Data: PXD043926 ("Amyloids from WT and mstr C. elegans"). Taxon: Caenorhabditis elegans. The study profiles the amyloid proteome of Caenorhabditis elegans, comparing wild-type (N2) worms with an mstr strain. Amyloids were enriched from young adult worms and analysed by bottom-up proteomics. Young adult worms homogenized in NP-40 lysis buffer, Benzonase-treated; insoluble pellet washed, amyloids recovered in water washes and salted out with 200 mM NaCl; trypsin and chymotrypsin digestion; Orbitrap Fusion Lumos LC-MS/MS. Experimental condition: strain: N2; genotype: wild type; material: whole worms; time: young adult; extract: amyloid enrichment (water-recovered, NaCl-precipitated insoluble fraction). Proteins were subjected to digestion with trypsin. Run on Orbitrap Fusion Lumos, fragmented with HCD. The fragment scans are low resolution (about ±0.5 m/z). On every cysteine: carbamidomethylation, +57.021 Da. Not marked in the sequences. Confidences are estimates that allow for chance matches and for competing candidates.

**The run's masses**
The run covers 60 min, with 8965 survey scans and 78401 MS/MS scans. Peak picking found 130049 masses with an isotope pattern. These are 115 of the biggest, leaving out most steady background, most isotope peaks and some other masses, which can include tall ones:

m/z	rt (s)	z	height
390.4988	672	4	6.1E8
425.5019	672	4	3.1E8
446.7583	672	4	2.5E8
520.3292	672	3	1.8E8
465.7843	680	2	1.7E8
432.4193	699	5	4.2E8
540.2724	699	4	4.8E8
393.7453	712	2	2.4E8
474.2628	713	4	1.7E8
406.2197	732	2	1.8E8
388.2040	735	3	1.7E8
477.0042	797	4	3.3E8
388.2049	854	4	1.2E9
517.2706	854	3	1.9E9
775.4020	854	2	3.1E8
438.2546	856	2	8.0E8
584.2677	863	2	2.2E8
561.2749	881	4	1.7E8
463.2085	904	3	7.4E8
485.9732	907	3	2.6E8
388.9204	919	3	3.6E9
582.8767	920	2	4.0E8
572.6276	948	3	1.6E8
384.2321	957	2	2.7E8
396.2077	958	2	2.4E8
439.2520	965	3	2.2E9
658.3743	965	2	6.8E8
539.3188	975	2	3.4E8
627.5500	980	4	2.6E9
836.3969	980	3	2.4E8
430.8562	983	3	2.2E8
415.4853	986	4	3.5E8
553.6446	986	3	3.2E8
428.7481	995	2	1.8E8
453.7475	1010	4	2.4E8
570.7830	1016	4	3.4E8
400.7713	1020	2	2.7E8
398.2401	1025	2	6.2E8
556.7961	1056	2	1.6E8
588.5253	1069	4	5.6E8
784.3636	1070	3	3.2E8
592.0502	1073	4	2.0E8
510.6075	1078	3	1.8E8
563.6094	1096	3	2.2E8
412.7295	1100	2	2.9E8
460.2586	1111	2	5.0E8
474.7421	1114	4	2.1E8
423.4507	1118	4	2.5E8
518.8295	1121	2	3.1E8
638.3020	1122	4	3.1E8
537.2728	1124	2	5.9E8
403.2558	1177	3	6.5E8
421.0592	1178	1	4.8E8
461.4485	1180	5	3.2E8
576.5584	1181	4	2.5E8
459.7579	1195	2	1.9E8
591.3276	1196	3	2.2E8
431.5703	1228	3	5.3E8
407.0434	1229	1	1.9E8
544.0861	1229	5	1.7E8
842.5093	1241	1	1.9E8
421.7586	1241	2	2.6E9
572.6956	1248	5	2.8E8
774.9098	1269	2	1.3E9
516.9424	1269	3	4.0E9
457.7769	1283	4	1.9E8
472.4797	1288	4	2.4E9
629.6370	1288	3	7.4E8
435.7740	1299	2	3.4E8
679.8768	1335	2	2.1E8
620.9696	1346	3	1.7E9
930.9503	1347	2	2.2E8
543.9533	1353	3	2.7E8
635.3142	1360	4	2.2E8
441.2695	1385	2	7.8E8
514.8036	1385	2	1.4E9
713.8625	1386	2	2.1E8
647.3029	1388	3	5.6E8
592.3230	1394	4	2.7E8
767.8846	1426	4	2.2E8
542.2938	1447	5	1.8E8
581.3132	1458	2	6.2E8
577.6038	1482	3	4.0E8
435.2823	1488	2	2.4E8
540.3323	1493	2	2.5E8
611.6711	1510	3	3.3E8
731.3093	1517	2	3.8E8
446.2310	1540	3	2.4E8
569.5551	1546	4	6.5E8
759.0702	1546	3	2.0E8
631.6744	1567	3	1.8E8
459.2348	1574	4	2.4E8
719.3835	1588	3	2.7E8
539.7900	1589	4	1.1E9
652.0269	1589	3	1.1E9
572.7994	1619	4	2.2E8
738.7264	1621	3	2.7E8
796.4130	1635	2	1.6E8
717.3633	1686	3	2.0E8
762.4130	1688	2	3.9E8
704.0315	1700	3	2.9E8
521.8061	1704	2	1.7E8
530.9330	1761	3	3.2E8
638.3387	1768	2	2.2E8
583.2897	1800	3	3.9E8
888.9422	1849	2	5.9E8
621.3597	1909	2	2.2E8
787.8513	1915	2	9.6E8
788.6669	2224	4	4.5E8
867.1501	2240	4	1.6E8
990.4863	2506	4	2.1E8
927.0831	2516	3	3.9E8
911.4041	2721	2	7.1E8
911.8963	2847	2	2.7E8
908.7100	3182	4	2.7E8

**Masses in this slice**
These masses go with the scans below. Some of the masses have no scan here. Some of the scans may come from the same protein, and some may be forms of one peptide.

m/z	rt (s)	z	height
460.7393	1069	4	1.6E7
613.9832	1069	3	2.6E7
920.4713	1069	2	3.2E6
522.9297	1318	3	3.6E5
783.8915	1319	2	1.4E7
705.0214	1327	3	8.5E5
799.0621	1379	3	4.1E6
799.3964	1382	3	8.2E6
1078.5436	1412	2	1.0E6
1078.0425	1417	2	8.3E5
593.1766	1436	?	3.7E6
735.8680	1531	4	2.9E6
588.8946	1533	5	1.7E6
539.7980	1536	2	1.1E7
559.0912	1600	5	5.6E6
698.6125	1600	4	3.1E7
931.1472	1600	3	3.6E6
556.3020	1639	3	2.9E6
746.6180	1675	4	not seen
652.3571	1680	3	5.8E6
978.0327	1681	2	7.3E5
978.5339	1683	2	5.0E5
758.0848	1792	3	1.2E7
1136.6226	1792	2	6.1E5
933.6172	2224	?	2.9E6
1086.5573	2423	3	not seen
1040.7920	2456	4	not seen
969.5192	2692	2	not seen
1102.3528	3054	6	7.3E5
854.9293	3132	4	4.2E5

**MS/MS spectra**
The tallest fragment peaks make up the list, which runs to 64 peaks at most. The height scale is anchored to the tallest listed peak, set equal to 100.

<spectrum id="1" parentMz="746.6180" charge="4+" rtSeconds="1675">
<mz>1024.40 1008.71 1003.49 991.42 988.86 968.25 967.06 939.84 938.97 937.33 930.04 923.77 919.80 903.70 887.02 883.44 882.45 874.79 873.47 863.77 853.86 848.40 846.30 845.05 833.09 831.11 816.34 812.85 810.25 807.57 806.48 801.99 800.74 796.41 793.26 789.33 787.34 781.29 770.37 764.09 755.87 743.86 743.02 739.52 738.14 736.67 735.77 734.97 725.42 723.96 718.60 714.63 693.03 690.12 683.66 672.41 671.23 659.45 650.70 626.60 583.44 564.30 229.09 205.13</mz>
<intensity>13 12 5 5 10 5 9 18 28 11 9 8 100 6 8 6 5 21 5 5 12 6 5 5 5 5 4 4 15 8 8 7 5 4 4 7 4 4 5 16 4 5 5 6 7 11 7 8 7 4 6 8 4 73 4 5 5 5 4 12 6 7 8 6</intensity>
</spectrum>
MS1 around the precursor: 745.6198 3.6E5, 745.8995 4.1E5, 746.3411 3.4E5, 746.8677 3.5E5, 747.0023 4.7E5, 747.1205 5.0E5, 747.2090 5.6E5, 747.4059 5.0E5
Possible peptides:
1) SVAHEWKHLASAATEEEVAMAK[Carbamyl]NQFR (tentative)
From: Cytochrome b-c1 complex subunit 1, mitochondrial (ucr-1, P98080), if the peptide is right
Interpreted peaks:
564.30: y4
806.48: y6
807.57: b22 3+
810.25: b15 2+ or a7
874.79: b16 2+
930.04: b17-H2O 2+
937.33: y7 or b25 3+
938.97: b17 2+
988.86: b18 2+
1008.71: y8
1024.40: b19 2+

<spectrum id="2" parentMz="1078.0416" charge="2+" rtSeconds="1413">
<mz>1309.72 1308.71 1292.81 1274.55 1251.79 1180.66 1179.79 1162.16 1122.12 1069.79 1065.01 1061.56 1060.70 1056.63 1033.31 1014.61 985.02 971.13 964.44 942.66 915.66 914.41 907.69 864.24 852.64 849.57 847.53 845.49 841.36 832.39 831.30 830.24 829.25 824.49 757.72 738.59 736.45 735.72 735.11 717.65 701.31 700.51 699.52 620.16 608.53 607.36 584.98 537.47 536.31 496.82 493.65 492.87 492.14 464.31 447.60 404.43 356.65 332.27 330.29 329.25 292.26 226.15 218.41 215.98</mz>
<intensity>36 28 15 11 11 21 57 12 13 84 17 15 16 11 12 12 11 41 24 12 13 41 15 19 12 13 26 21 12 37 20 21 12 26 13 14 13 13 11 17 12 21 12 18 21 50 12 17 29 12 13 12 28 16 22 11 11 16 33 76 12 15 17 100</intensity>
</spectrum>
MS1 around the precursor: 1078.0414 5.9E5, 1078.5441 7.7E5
Possible peptides:
1) TNLYQNLETNTQKAGFNAK (confident)
From: Cytochrome b-c1 complex subunit 1, mitochondrial (ucr-1, P98080)
Interpreted peaks:
215.98: b2
218.41: y2
329.25: b3
332.27: y3
464.31: a4
492.14: b4
536.31: y5
607.36: y6
608.53: y6 isotope
620.16: b5
832.39: y15 2+
845.49: y8-H2O
847.53: b7
914.41: y16 2+
964.44: y9
1179.79: y11
1180.66: y11 isotope
1274.55: b11-H2O
1292.81: b11
1308.71: y12

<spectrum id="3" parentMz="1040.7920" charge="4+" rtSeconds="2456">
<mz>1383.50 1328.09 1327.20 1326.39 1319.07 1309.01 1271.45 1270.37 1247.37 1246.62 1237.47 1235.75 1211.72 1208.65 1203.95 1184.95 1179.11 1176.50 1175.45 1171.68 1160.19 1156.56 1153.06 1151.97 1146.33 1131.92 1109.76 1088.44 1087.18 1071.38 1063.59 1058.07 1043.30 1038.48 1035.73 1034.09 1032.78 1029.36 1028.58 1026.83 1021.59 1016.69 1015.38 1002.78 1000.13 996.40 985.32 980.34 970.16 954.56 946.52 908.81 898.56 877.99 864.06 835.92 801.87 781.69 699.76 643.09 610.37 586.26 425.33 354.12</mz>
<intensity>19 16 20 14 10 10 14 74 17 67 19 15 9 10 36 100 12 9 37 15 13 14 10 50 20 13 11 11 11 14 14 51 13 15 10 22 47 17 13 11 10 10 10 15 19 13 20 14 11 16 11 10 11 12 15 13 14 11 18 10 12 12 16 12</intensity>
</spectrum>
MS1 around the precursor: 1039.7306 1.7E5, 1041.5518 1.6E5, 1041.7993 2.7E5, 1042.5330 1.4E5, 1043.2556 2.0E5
Possible peptides: no peptide assigned

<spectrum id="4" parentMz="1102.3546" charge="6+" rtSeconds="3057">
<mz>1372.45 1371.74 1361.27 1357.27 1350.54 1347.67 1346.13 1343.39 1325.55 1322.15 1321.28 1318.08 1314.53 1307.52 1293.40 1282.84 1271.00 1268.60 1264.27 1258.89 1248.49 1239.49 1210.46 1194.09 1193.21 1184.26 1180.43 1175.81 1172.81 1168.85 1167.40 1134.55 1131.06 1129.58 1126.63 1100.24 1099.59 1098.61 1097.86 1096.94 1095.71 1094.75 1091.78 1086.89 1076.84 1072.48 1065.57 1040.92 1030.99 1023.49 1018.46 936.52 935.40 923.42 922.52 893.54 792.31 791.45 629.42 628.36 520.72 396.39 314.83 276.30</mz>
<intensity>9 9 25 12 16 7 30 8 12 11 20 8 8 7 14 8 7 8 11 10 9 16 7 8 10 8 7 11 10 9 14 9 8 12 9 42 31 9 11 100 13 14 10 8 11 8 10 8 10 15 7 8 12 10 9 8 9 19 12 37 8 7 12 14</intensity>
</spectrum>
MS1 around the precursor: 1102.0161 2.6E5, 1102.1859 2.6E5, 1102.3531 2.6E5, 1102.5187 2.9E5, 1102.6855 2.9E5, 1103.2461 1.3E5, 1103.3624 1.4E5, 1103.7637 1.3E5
Possible peptides: no confident match

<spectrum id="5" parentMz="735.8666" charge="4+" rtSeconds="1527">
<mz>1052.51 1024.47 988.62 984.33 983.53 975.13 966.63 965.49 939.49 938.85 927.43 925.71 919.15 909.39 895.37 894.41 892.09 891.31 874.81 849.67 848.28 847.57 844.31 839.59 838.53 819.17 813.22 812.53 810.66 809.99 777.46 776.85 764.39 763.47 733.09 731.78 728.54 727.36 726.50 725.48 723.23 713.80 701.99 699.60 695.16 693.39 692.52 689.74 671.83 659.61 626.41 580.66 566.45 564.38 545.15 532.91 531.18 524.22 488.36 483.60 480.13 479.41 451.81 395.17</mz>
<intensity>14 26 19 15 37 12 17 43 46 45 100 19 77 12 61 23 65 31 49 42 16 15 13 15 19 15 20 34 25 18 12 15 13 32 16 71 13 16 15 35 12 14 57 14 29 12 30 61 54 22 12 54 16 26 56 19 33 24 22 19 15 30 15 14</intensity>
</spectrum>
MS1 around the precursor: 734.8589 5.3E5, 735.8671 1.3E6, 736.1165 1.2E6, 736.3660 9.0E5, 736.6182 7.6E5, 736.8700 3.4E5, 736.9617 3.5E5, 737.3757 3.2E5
Possible peptides:
1) SVAHEWKHLASAATEEEVAMAKNQFR (confident)
From: Cytochrome b-c1 complex subunit 1, mitochondrial (ucr-1, P98080)
Interpreted peaks:
395.17: b4
488.36: b8 2+
524.22: b5
545.15: b9 2+
564.38: y4
580.66: b10 2+
659.61: b12 2+ or b18 3+
692.52: y5
693.39: y5 isotope
695.16: b13 2+
701.99: y19 3+
731.78: precursor-H2O 4+
763.47: y6
764.39: y6 isotope
776.85: y13 2+
809.99: b15 2+
812.53: y14 2+
838.53: b7
848.28: y15 2+
849.67: y22 3+
874.81: b16 2+
891.31: y16 2+
894.41: y7
895.37: y23 3+
919.15: y24 3+
927.43: y17 2+
938.85: b17 2+
965.49: y8
966.63: y8 isotope
983.53: y18 2+
988.62: b18 2+

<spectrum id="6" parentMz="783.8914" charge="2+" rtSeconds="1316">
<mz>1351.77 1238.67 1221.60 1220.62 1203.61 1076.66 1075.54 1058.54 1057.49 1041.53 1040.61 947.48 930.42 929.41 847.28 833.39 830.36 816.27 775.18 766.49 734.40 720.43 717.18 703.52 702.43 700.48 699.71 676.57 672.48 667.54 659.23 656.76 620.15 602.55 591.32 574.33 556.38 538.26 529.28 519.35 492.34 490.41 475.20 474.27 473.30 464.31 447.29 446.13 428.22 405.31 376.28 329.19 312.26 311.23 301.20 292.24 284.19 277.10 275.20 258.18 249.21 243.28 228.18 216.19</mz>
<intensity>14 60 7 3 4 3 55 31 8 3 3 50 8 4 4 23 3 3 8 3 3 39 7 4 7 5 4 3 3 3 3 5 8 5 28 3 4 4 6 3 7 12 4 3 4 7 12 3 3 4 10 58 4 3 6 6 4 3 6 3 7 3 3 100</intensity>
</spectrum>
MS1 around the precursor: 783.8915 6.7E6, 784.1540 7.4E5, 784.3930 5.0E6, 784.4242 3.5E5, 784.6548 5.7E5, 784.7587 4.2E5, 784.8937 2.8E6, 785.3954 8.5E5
Against scan 2, the neutral mass is about 588.30 Da lighter. The peaks in common include that scan's b2, b3 and b4. Moved by the same mass: scan 2's y9 to 376.28 (y3 here), y11 to 591.32 (y5 here), y12 to 720.43 (y6 here).
Possible peptides:
1) TNLYQNLETNTQK (confident)
From: Cytochrome b-c1 complex subunit 1, mitochondrial (ucr-1, P98080)
Interpreted peaks:
216.19: b2
258.18: y2-NH3
275.20: y2
301.20: a3
311.23: b3-H2O
312.26: b3-NH3
329.19: b3
376.28: y3
464.31: a4
473.30: y4-NH3
475.20: b4-NH3
490.41: y4
492.34: b4
574.33: y5-NH3
591.32: y5
676.57: y11 2+
702.43: y6-H2O
703.52: y6-H2O isotope
720.43: y6
734.40: b6
775.18: precursor-H2O 2+
833.39: y7
930.42: y8-NH3
947.48: y8
1057.49: y9-H2O
1058.54: y9-NH3
1075.54: y9
1076.66: y9 isotope
1220.62: y10-H2O
1221.60: y10-NH3
1238.67: y10
1351.77: y11

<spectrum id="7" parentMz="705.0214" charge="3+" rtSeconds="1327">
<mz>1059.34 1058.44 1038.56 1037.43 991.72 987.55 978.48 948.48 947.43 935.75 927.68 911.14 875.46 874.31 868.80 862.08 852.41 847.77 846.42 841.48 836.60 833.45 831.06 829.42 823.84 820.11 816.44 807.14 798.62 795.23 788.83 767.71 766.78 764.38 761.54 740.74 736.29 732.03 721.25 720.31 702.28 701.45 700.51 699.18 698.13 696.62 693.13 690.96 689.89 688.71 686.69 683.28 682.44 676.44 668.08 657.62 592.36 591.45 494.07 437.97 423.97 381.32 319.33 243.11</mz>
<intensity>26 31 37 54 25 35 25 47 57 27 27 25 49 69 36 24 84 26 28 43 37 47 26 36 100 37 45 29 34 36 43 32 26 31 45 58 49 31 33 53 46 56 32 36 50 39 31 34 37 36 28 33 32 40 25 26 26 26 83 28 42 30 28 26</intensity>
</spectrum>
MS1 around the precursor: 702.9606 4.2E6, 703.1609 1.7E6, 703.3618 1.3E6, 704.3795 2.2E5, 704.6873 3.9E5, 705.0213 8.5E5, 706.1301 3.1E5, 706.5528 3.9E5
Possible peptides:
1) NQFRTNLYQNLETNTQK picked at isotope +1 (confident)
From: Cytochrome b-c1 complex subunit 1, mitochondrial (ucr-1, P98080)
Interpreted peaks:
243.11: b2
381.32: b6 2+
437.97: b7 2+
591.45: y5
676.44: y11 2+
720.31: y6
761.54: b12 2+
833.45: y7
846.42: a7
862.08: y14 2+
868.80: b14 2+
935.75: y15 2+
947.43: y8
1037.43: b8
1038.56: b8 isotope

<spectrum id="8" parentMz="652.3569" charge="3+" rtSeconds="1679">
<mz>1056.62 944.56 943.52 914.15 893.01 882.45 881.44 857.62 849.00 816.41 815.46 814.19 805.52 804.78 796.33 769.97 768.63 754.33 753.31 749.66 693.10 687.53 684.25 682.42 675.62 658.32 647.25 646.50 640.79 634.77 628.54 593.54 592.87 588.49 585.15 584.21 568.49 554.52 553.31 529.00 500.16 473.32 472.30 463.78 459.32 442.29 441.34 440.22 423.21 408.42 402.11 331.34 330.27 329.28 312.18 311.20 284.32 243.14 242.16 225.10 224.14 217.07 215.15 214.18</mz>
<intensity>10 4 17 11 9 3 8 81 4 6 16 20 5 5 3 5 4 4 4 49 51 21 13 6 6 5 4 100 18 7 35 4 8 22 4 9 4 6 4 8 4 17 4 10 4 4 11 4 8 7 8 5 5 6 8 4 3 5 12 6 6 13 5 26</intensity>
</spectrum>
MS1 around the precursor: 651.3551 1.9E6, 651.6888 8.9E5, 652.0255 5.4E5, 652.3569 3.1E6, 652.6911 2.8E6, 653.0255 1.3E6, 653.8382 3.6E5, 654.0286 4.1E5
Possible peptides:
1) QLSELEAQIQKVDAGAVR (confident)
From: Cytochrome b-c1 complex subunit 1, mitochondrial (ucr-1, P98080)
Interpreted peaks:
214.18: a2
224.14: b2-H2O
242.16: b2
311.20: b3-H2O
312.18: b3-NH3
329.28: b3
402.11: y4
440.22: b4-H2O
472.30: y9 2+
473.32: y5
529.00: y10 2+
553.31: b5-H2O
592.87: y11 2+
628.54: y12 2+
634.77: b11 2+
646.50: precursor-H2O 3+
682.42: b6-H2O
687.53: y7
693.10: y13 2+
749.66: y14 2+
754.33: b7-NH3
814.19: y15 2+
815.46: y8
816.41: y8 isotope
857.62: y16 2+
881.44: b8-H2O
914.15: y17 2+
943.52: y9
944.56: y9 isotope
1056.62: y10

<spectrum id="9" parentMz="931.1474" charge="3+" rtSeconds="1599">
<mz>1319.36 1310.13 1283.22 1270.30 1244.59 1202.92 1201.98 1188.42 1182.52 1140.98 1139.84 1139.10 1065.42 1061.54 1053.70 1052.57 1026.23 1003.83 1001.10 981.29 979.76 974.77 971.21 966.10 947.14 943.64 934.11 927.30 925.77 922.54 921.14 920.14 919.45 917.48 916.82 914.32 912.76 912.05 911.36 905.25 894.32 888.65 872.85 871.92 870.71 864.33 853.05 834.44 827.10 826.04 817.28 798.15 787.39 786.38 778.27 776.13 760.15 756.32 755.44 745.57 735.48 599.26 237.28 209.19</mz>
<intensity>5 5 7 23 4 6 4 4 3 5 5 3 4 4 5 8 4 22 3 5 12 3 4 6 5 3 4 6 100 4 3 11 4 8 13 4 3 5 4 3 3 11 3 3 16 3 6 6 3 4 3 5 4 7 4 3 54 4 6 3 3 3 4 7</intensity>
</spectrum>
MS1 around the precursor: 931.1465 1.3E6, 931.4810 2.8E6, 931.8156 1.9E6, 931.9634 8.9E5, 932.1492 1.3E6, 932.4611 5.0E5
Possible peptides:
1) HVYDRDLAAVGVGRTEAFPNYALTR (confident)
From: Cytochrome b-c1 complex subunit 1, mitochondrial (ucr-1, P98080)
Interpreted peaks:
209.19: a2
237.28: b2
755.44: b14 2+
760.15: y21 3+
786.38: b6
787.39: b6 isotope
834.44: y7
870.71: b16 2+
947.14: y18 2+
979.76: b18 2+
1003.83: y19 2+
1052.57: y9
1053.70: y9 isotope
1139.10: y21 2+

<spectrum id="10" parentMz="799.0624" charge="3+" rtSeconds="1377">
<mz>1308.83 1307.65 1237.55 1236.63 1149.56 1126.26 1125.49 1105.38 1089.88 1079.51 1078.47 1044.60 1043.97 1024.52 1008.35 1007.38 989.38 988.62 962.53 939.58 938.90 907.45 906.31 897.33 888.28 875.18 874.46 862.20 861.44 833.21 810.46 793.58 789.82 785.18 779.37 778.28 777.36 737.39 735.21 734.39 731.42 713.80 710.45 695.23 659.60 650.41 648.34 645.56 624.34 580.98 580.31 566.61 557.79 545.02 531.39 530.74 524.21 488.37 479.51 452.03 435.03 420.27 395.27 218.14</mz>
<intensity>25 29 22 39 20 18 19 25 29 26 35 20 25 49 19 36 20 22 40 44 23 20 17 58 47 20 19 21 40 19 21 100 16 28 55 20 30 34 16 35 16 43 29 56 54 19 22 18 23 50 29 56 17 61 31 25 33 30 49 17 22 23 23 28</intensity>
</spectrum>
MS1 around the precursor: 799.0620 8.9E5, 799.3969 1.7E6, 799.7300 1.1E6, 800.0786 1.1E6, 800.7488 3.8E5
Compared with scan 5, the neutral mass is about 545.27 Da lighter. Recurring here: that scan's b5, b8 2+, b9 2+, b10 2+, b13 2+, b16 2+, b17 2+ and b18 2+. Shifted by that mass: that scan's y6 to 218.14 (y2 here), y8 to 420.27 (y4 here).
Possible peptides:
1) SVAHEWKHLASAATEEEVAMAK (confident)
From: Cytochrome b-c1 complex subunit 1, mitochondrial (ucr-1, P98080)
Interpreted peaks:
218.14: y2
395.27: b4
420.27: y4
488.37: b8 2+
524.21: b5
545.02: b9 2+
580.31: b10 2+
648.34: y6
650.41: b12-H2O 2+
659.60: b12 2+ or b18 3+
695.23: b13 2+
710.45: b6
777.36: y7
778.28: y7 isotope
779.37: y15 2+
874.46: b16 2+
906.31: y8
938.90: b17 2+
988.62: b18 2+
1007.38: y9
1008.35: y9 isotope
1078.47: y10
1079.51: y10 isotope
1089.88: b20 2+
1105.38: y20 2+
1125.49: b21 2+
1149.56: y11
1236.63: y12
1237.55: y12 isotope
1307.65: y13
1308.83: y13 isotope

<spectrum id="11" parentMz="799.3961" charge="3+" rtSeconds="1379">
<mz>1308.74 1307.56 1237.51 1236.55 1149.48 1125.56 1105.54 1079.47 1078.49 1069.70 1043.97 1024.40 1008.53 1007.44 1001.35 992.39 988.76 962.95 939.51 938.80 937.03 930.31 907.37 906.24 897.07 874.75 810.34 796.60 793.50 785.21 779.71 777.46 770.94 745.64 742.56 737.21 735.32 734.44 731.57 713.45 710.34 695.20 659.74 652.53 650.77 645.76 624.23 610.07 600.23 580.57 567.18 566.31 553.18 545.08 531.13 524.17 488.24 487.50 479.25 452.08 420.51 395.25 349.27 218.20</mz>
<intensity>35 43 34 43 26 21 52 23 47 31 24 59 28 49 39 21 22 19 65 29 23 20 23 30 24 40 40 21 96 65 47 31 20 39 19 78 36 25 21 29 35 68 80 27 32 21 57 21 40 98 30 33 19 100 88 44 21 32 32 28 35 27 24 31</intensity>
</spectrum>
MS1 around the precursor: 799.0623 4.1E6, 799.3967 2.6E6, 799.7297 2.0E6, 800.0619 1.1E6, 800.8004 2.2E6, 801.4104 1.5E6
Possible peptides:
1) SVAHEWKHLASAATEEEVAMAK picked at isotope +1 (confident)
From: Cytochrome b-c1 complex subunit 1, mitochondrial (ucr-1, P98080)
Interpreted peaks:
218.20: y2
349.27: y3
395.25: b4
488.24: b8 2+
524.17: b5
580.57: b10 2+
645.76: y13-NH3 2+ or y13-H2O 2+
659.74: b12 2+ or b18 3+
695.20: b13 2+
710.34: b6
713.45: y19 3+
737.21: y20 3+
745.64: b14 2+
777.46: y7
779.71: y15 2+
810.34: b15 2+
874.75: b16 2+
938.80: b17 2+
988.76: b18 2+
1001.35: y18 2+
1007.44: y9
1008.53: y9 isotope
1024.40: b19 2+
1069.70: y19 2+
1078.49: y10
1079.47: y10 isotope
1149.48: y11
1236.55: y12
1237.51: y12 isotope
1307.56: y13
1308.74: y13 isotope

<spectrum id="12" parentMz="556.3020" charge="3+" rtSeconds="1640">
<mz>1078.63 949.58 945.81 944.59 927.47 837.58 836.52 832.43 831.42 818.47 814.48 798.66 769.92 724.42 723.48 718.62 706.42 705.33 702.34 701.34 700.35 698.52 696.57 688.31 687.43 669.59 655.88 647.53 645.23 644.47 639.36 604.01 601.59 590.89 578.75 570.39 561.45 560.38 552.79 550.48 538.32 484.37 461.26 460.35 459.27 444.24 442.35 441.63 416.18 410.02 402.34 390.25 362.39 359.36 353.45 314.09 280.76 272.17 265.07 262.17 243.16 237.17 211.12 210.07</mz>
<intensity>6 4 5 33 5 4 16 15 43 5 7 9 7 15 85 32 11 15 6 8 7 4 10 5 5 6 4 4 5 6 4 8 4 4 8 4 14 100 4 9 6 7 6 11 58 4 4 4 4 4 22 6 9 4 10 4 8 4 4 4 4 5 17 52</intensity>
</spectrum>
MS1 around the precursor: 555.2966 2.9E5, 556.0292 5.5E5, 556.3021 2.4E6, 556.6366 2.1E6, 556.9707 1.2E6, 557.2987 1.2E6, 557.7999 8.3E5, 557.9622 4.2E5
Possible peptides:
1) AGFNAKELLYTGNLR (confident)
From: Cytochrome b-c1 complex subunit 1, mitochondrial (ucr-1, P98080)
Interpreted peaks:
280.76: y5 2+
362.39: y6 2+
390.25: b4
402.34: y3
442.35: y4-NH3
444.24: b5-NH3
459.27: y4
460.35: y4 isotope
550.48: precursor-H2O 3+
560.38: y5
561.45: y5 isotope
604.01: y10 2+
639.36: y11 2+
696.57: y12 2+
705.33: y6-H2O
723.48: y6
724.42: y6 isotope
769.92: y13 2+
798.66: y14 2+
814.48: b8-NH3
818.47: y7-H2O
831.42: b8
832.43: b8 isotope
836.52: y7
837.58: y7 isotope
944.59: b9
949.58: y8
1078.63: y9

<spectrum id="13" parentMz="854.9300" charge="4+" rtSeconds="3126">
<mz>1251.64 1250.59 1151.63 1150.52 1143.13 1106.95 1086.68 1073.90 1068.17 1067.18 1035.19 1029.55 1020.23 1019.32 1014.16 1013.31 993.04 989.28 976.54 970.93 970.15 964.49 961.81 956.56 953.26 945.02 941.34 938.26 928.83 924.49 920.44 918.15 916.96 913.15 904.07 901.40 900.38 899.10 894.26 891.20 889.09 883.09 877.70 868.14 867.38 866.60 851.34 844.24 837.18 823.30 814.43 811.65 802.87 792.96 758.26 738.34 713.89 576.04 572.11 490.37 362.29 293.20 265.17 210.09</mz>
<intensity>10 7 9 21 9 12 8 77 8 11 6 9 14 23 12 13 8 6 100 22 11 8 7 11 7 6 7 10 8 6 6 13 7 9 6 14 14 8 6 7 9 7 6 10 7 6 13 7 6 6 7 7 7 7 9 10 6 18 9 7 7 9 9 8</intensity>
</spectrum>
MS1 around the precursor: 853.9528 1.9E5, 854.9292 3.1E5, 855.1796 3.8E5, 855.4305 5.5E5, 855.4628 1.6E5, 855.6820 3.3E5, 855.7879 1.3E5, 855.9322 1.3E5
Possible peptides:
1) VVYEPSELAQEFRKFDLNTPWETFPAFR (fairly confident)
From: NADH dehydrogenase [ubiquinone] iron-sulfur protein 3, mitochondrial (nuo-2, Q86NC2)
Interpreted peaks:
362.29: b3
490.37: y4
576.04: y9 2+
738.34: y6
867.38: y7
970.15: b16 2+
976.54: b24 3+ or y24 3+
1013.31: y16 2+ or y25-H2O 3+
1019.32: y25 3+
1073.90: y26 3+
1086.68: y17 2+
1150.52: y9
1151.63: y9 isotope
1250.59: y20 2+
1251.64: y10

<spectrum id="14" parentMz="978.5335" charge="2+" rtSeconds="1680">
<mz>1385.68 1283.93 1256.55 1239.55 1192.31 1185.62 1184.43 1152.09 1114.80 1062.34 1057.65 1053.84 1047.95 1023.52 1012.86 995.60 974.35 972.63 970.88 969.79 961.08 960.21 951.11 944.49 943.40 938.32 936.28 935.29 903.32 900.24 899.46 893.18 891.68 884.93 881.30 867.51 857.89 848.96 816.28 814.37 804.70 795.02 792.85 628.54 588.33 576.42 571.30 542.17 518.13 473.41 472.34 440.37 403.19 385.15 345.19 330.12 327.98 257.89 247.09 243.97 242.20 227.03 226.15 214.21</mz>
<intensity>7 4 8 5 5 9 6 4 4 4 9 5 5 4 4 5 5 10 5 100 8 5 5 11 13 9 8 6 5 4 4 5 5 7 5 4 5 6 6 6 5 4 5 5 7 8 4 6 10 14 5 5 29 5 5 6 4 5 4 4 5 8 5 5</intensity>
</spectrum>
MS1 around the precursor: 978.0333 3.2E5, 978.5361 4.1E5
Possible peptides:
1) QLSELEAQIQKVDAGAVR picked at isotope +1 (leaning)
2) QLSELEAQIQ[Deamidated]KVDAGAVR (doubtful)
A deamidated peptide is hard to tell from a heavier isotope of the unmodified one.
From: Cytochrome b-c1 complex subunit 1, mitochondrial (ucr-1, P98080)
Interpreted peaks under the best match:
214.21: a2
242.20: b2
345.19: y3
385.15: y4-NH3
472.34: y9 2+
473.41: y5
588.33: y6
881.30: b8-H2O
899.46: b8
943.40: y9
969.79: precursor-NH3 2+
995.60: b9-NH3

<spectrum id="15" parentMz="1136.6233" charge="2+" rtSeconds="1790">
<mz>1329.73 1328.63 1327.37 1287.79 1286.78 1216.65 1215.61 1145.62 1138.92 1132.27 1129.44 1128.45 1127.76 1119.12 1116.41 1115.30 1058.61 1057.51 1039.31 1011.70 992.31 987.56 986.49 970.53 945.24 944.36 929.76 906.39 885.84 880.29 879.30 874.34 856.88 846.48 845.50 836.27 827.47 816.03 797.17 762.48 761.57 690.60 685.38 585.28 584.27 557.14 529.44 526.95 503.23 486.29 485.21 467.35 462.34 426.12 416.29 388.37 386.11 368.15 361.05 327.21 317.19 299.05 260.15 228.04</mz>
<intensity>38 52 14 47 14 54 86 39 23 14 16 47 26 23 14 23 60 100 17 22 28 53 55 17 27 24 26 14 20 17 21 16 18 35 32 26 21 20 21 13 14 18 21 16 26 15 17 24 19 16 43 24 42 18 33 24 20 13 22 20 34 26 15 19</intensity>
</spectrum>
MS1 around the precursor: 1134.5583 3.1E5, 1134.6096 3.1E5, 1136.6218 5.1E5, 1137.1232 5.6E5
Possible peptides:
1) ASSAVSVKDVLASAPQAEVTTLK (confident)
From: Cytochrome b-c1 complex subunit 1, mitochondrial (ucr-1, P98080)
Interpreted peaks:
228.04: b3-H2O
260.15: y2
299.05: b4-H2O
317.19: b4
361.05: y3
416.29: b5
462.34: y4
485.21: b6-H2O
486.29: b6-H2O isotope
503.23: b6
529.44: b11 2+
584.27: b7-H2O
690.60: y6
761.57: y7
827.47: b9-H2O
836.27: y16 2+
845.50: b9
944.36: b10
986.49: y9
1057.51: y10 or b11
1127.76: precursor-H2O 2+
1215.61: y12
1216.65: y12 isotope
1286.78: b14
1328.63: y13
1329.73: y13 isotope

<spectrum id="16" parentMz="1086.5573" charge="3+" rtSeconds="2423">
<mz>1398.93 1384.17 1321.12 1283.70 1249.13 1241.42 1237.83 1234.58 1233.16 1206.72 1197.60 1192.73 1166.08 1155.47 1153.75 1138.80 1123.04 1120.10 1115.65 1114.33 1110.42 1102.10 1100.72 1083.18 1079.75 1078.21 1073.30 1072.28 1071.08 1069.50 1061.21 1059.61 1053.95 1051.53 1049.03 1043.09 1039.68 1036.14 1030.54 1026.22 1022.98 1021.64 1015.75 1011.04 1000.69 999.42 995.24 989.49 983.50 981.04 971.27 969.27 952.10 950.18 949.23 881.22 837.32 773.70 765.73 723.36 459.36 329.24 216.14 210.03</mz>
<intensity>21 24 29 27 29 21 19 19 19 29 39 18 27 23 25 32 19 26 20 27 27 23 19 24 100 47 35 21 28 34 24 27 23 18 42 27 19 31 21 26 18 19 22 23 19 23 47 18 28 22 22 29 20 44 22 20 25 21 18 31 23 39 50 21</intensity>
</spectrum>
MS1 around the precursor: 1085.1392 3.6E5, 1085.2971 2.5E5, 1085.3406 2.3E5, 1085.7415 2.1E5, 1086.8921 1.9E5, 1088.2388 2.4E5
Possible peptides: unknown

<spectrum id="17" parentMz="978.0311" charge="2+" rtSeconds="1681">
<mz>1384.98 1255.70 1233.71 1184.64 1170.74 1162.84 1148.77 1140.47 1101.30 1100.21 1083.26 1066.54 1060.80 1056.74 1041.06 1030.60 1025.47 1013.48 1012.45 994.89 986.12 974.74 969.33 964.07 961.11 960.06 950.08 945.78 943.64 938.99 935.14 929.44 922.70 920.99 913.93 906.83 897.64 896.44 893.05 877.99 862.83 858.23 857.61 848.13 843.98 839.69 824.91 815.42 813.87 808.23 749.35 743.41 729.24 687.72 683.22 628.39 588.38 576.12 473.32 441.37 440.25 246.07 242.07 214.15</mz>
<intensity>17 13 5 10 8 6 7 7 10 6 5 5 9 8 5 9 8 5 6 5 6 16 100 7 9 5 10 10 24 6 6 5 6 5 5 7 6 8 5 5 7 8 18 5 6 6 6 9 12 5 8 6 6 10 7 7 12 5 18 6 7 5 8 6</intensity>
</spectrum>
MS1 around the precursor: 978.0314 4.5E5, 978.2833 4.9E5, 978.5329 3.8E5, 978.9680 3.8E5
Same neutral mass as scan 8, in a different charge state and at about the same time. Recurring here: scan 8's y7, y8, y9, y10, y12 2+, y14 2+, y15 2+ and y16 2+.
Possible peptides:
1) QLSELEAQIQKVDAGAVR (confident)
From: Cytochrome b-c1 complex subunit 1, mitochondrial (ucr-1, P98080)
Interpreted peaks:
214.15: a2
242.07: b2
440.25: b4-H2O
473.32: y5
588.38: y6
628.39: y12 2+
687.72: y7
743.41: a7
749.35: y14 2+
813.87: y15 2+
815.42: y8
857.61: y16 2+
943.64: y9
969.33: precursor-H2O 2+
1012.45: b9
1056.74: y10
1140.47: b10
1184.64: y11
1255.70: y12
1384.98: y13

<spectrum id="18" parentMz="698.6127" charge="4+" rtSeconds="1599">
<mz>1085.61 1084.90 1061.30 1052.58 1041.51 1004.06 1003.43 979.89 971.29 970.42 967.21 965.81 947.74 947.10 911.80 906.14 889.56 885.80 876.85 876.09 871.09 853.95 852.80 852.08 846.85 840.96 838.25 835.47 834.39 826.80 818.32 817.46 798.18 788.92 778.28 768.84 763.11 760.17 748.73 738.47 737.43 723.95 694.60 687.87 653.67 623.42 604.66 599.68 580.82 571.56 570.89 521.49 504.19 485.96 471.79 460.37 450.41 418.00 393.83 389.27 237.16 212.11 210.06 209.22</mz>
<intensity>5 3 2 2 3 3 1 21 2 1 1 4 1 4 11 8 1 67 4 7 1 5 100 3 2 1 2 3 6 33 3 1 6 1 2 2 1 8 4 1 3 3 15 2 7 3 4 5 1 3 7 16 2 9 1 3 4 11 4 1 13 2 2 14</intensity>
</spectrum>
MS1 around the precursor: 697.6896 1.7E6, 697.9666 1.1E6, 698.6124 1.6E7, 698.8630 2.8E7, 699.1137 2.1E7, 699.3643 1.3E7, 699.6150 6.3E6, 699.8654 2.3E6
The same neutral mass as scan 9, in a different charge state and at about the same time. The peaks in common include scan 9's b2, b18 2+, y7, y9 and y18 2+.
Possible peptides:
1) HVYDRDLAAVGVGRTEAFPNYALTR (confident)
From: Cytochrome b-c1 complex subunit 1, mitochondrial (ucr-1, P98080)
Interpreted peaks:
209.22: a2
237.16: b2
393.83: b6 2+
418.00: y7 2+
450.41: b7 2+
460.37: y4
485.96: b8 2+
521.49: b9 2+
570.89: b10 2+
623.42: y5
737.43: y6
738.47: y6 isotope
748.73: y13 2+
826.80: y15 2+
834.39: y7
835.47: y7 isotope
852.80: y23 3+
876.09: y16 2+
885.80: y24 3+
906.14: b17 2+
911.80: y17 2+
947.10: y18 2+
979.89: b18 2+
1041.51: b9
1052.58: y9
1061.30: y20 2+

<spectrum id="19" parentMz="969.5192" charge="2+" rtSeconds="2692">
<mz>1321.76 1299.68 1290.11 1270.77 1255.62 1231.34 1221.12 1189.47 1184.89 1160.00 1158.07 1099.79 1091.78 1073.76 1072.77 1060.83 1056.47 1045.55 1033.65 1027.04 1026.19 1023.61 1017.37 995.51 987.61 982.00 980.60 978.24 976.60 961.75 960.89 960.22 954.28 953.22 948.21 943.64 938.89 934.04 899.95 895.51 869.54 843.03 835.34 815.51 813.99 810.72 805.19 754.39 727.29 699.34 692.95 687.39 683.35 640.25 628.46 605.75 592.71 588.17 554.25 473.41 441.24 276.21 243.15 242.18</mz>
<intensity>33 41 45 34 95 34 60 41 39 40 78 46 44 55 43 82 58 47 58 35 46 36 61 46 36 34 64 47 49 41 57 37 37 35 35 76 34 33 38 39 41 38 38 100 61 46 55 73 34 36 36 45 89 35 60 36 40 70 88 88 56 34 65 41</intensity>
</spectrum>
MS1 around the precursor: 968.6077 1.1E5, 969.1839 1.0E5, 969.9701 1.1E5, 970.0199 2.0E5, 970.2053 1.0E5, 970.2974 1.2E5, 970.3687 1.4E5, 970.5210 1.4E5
Compared with scan 17, the neutral mass is about 17.02 Da lighter. The peaks in common include that scan's y7, y8, y9, y10, y11, y12, y12 2+ and y15 2+. Shifted by that mass: scan 17's b9 to 995.51.
Possible peptides:
1) [Gln->pyro-Glu]-QLSELEAQIQKVDAGAVR (confident)
From: Cytochrome b-c1 complex subunit 1, mitochondrial (ucr-1, P98080)
Interpreted peaks:
441.24: b4
473.41: y5
554.25: b5
588.17: y6
628.46: y12 2+
683.35: b6
687.39: y7
692.95: y13 2+
754.39: b7
813.99: y15 2+
815.51: y8
943.64: y9
960.89: precursor-H2O 2+
995.51: b9
1056.47: y10
1184.89: y11
1255.62: y12

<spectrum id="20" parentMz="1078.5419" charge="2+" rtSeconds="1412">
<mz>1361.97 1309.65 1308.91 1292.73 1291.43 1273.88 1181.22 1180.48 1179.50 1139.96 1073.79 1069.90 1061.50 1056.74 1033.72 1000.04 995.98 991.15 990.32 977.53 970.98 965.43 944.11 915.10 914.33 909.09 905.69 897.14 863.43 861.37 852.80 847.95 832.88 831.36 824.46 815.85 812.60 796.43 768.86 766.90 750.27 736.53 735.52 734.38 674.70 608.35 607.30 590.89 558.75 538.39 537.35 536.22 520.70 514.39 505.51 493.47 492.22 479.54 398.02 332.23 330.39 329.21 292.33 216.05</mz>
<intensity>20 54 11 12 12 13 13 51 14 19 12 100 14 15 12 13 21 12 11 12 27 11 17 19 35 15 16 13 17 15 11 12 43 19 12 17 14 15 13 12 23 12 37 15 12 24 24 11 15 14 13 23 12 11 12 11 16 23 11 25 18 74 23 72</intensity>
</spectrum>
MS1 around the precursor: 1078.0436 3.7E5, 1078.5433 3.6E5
Compared with scan 2, this peptide measures about 1.00 Da heavier. Recurring here: that scan's b2, b3, b4, y3, y5, y6, y15 2+ and y16 2+.
Possible peptides:
1) TNLYQNLETN[Deamidated]TQKAGFNAK (tentative)
2) TNLYQNLETNTQ[Deamidated]KAGFNAK (doubtful)
3) TNLYQNLETNTQKAGFNAK picked at isotope +1 (doubtful)
A deamidated peptide is hard to tell from a heavier isotope of the unmodified one.
From: Cytochrome b-c1 complex subunit 1, mitochondrial (ucr-1, P98080)
Interpreted peaks under the best match:
216.05: b2
329.21: b3
332.23: y3
492.22: b4
536.22: y5
590.89: y11 2+
607.30: y6
734.38: b6
735.52: y7
736.53: y7 isotope
768.86: y14 2+
832.88: y15 2+
863.43: y8
914.33: y16 2+
970.98: y17 2+
1061.50: y10-H2O
1069.90: precursor-H2O 2+
1180.48: y11
1309.65: y12

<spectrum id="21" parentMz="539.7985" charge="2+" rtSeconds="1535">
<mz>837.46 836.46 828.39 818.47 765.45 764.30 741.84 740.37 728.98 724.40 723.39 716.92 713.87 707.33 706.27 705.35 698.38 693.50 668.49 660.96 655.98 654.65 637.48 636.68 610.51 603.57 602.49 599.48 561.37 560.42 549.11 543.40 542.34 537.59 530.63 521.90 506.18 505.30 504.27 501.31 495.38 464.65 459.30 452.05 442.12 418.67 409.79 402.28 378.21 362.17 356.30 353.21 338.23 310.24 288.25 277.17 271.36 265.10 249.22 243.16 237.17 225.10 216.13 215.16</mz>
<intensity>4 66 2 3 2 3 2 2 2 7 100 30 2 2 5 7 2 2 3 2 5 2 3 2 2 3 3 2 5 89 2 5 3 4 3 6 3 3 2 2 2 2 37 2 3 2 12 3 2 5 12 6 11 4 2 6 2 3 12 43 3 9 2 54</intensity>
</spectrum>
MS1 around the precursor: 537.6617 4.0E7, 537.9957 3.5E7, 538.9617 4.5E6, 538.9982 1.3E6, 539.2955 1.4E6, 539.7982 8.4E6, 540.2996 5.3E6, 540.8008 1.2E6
Against scan 12, the neutral mass is about 588.30 Da lighter. Recurring here: that scan's y3, y4, y5, y6 and y7. Shifted by that mass: scan 12's b8 to 243.16 (b2 here), b9 to 356.30 (b3 here).
Possible peptides:
1) ELLYTGNLR (confident)
From: Cytochrome b-c1 complex subunit 1, mitochondrial (ucr-1, P98080)
Interpreted peaks:
215.16: a2
225.10: b2-H2O
243.16: b2
288.25: y2
338.23: b3-H2O
356.30: b3
402.28: y3
409.79: y7-H2O 2+
459.30: y4
501.31: b4-H2O
542.34: y5-H2O
543.40: y5-NH3
560.42: y5
561.37: y5 isotope
705.35: y6-H2O
723.39: y6
724.40: y6 isotope
818.47: y7-H2O
836.46: y7
837.46: y7 isotope

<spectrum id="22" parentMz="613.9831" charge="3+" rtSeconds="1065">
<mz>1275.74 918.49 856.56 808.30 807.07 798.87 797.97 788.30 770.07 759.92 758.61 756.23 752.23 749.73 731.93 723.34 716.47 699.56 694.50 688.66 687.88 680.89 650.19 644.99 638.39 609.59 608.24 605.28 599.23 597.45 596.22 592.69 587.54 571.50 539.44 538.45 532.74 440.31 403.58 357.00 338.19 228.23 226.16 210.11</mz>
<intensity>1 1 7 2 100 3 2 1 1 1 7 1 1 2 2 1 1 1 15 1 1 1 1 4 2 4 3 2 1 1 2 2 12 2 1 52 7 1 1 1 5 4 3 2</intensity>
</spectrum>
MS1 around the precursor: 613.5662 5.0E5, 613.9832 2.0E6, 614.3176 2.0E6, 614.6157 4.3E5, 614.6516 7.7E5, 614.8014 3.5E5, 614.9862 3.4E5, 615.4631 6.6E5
Possible peptides:
1) KVPQVDGTRFTGSEYR (confident)
From: Cytochrome b-c1 complex subunit 1, mitochondrial (ucr-1, P98080)
Interpreted peaks:
228.23: b2
338.19: y2
538.45: y14 3+
571.50: y15 3+
587.54: y10 2+
608.24: precursor-H2O 3+
644.99: y11 2+
694.50: y12 2+
758.61: y13 2+
807.07: y14 2+
856.56: y15 2+

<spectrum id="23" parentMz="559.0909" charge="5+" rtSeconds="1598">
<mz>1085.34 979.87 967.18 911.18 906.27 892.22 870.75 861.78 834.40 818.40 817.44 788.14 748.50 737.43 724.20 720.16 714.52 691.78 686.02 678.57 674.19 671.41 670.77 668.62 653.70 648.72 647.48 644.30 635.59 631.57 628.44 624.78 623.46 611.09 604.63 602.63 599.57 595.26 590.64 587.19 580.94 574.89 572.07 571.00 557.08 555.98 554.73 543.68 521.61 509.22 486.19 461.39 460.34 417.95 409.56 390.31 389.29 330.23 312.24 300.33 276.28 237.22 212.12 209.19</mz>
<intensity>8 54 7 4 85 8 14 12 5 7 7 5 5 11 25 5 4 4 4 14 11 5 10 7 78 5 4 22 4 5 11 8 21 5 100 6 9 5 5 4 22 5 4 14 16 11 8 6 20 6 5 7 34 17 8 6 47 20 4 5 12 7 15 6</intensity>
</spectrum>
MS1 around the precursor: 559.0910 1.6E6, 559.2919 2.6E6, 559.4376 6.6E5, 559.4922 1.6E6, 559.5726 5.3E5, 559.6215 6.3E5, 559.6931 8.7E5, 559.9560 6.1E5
The same neutral mass as scan 9, in a different charge state and at about the same time. Shared peaks include scan 9's b2, b16 2+, b18 2+ and y7.
Possible peptides:
1) HVYDRDLAAVGVGRTEAFPNYALTR (confident)
From: Cytochrome b-c1 complex subunit 1, mitochondrial (ucr-1, P98080)
Interpreted peaks:
209.19: a2
237.22: b2
276.28: y2
312.24: y5 2+
389.29: y3
390.31: y3 isotope
417.95: y7 2+
460.34: y4
461.39: y4 isotope
521.61: b9 2+
571.00: b10 2+
580.94: b16 3+
599.57: b11 2+
604.63: b17 3+
623.46: y5
653.70: b18 3+
671.41: b5
720.16: y12 2+
737.43: y6
748.50: y13 2+
834.40: y7
870.75: b16 2+
906.27: b17 2+
979.87: b18 2+
1085.34: b20 2+

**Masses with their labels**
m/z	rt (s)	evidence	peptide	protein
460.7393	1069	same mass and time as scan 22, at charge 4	KVPQVDGTRFTGSEYR	ucr-1
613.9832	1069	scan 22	KVPQVDGTRFTGSEYR	ucr-1
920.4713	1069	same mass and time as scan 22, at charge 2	KVPQVDGTRFTGSEYR	ucr-1
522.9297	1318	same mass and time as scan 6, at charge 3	TNLYQNLETNTQK	ucr-1
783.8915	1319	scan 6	TNLYQNLETNTQK	ucr-1
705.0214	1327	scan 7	NQFRTNLYQNLETNTQK picked at isotope +1	ucr-1
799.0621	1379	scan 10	SVAHEWKHLASAATEEEVAMAK	ucr-1
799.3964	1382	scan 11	SVAHEWKHLASAATEEEVAMAK picked at isotope +1	ucr-1
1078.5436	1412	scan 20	TNLYQNLETN[Deamidated]TQKAGFNAK (uncertain)	ucr-1
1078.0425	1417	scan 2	TNLYQNLETNTQKAGFNAK	ucr-1
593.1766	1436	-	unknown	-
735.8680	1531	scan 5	SVAHEWKHLASAATEEEVAMAKNQFR	ucr-1
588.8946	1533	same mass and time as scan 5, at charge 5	SVAHEWKHLASAATEEEVAMAKNQFR	ucr-1
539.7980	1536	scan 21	ELLYTGNLR	ucr-1
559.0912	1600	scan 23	HVYDRDLAAVGVGRTEAFPNYALTR	ucr-1
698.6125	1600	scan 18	HVYDRDLAAVGVGRTEAFPNYALTR	ucr-1
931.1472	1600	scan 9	HVYDRDLAAVGVGRTEAFPNYALTR	ucr-1
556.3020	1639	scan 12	AGFNAKELLYTGNLR	ucr-1
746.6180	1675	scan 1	SVAHEWKHLASAATEEEVAMAK[Carbamyl]NQFR (only a guess)	ucr-1, if the peptide is right
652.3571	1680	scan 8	QLSELEAQIQKVDAGAVR	ucr-1
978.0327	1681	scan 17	QLSELEAQIQKVDAGAVR	ucr-1
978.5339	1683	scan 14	QLSELEAQIQKVDAGAVR picked at isotope +1 (uncertain)	ucr-1
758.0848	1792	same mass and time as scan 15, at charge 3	ASSAVSVKDVLASAPQAEVTTLK	ucr-1
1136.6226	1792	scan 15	ASSAVSVKDVLASAPQAEVTTLK	ucr-1
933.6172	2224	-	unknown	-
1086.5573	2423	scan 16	unknown	-
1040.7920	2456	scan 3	unknown	-
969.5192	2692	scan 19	[Gln->pyro-Glu]-QLSELEAQIQKVDAGAVR	ucr-1
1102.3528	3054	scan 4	unknown	-
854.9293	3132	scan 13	VVYEPSELAQEFRKFDLNTPWETFPAFR	nuo-2

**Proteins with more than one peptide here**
- Scans 2, 5, 6, 7, 8, 9, 10, 11, 12, 14, 15, 17, 18, 19, 20, 21, 22 and 23: 11 peptides of Cytochrome b-c1 complex subunit 1, mitochondrial (ucr-1, P98080). These scans cover residues 22-44, 249-264, 362-433 and 439-463 of its 471 residues. Scan 1 may belong here too.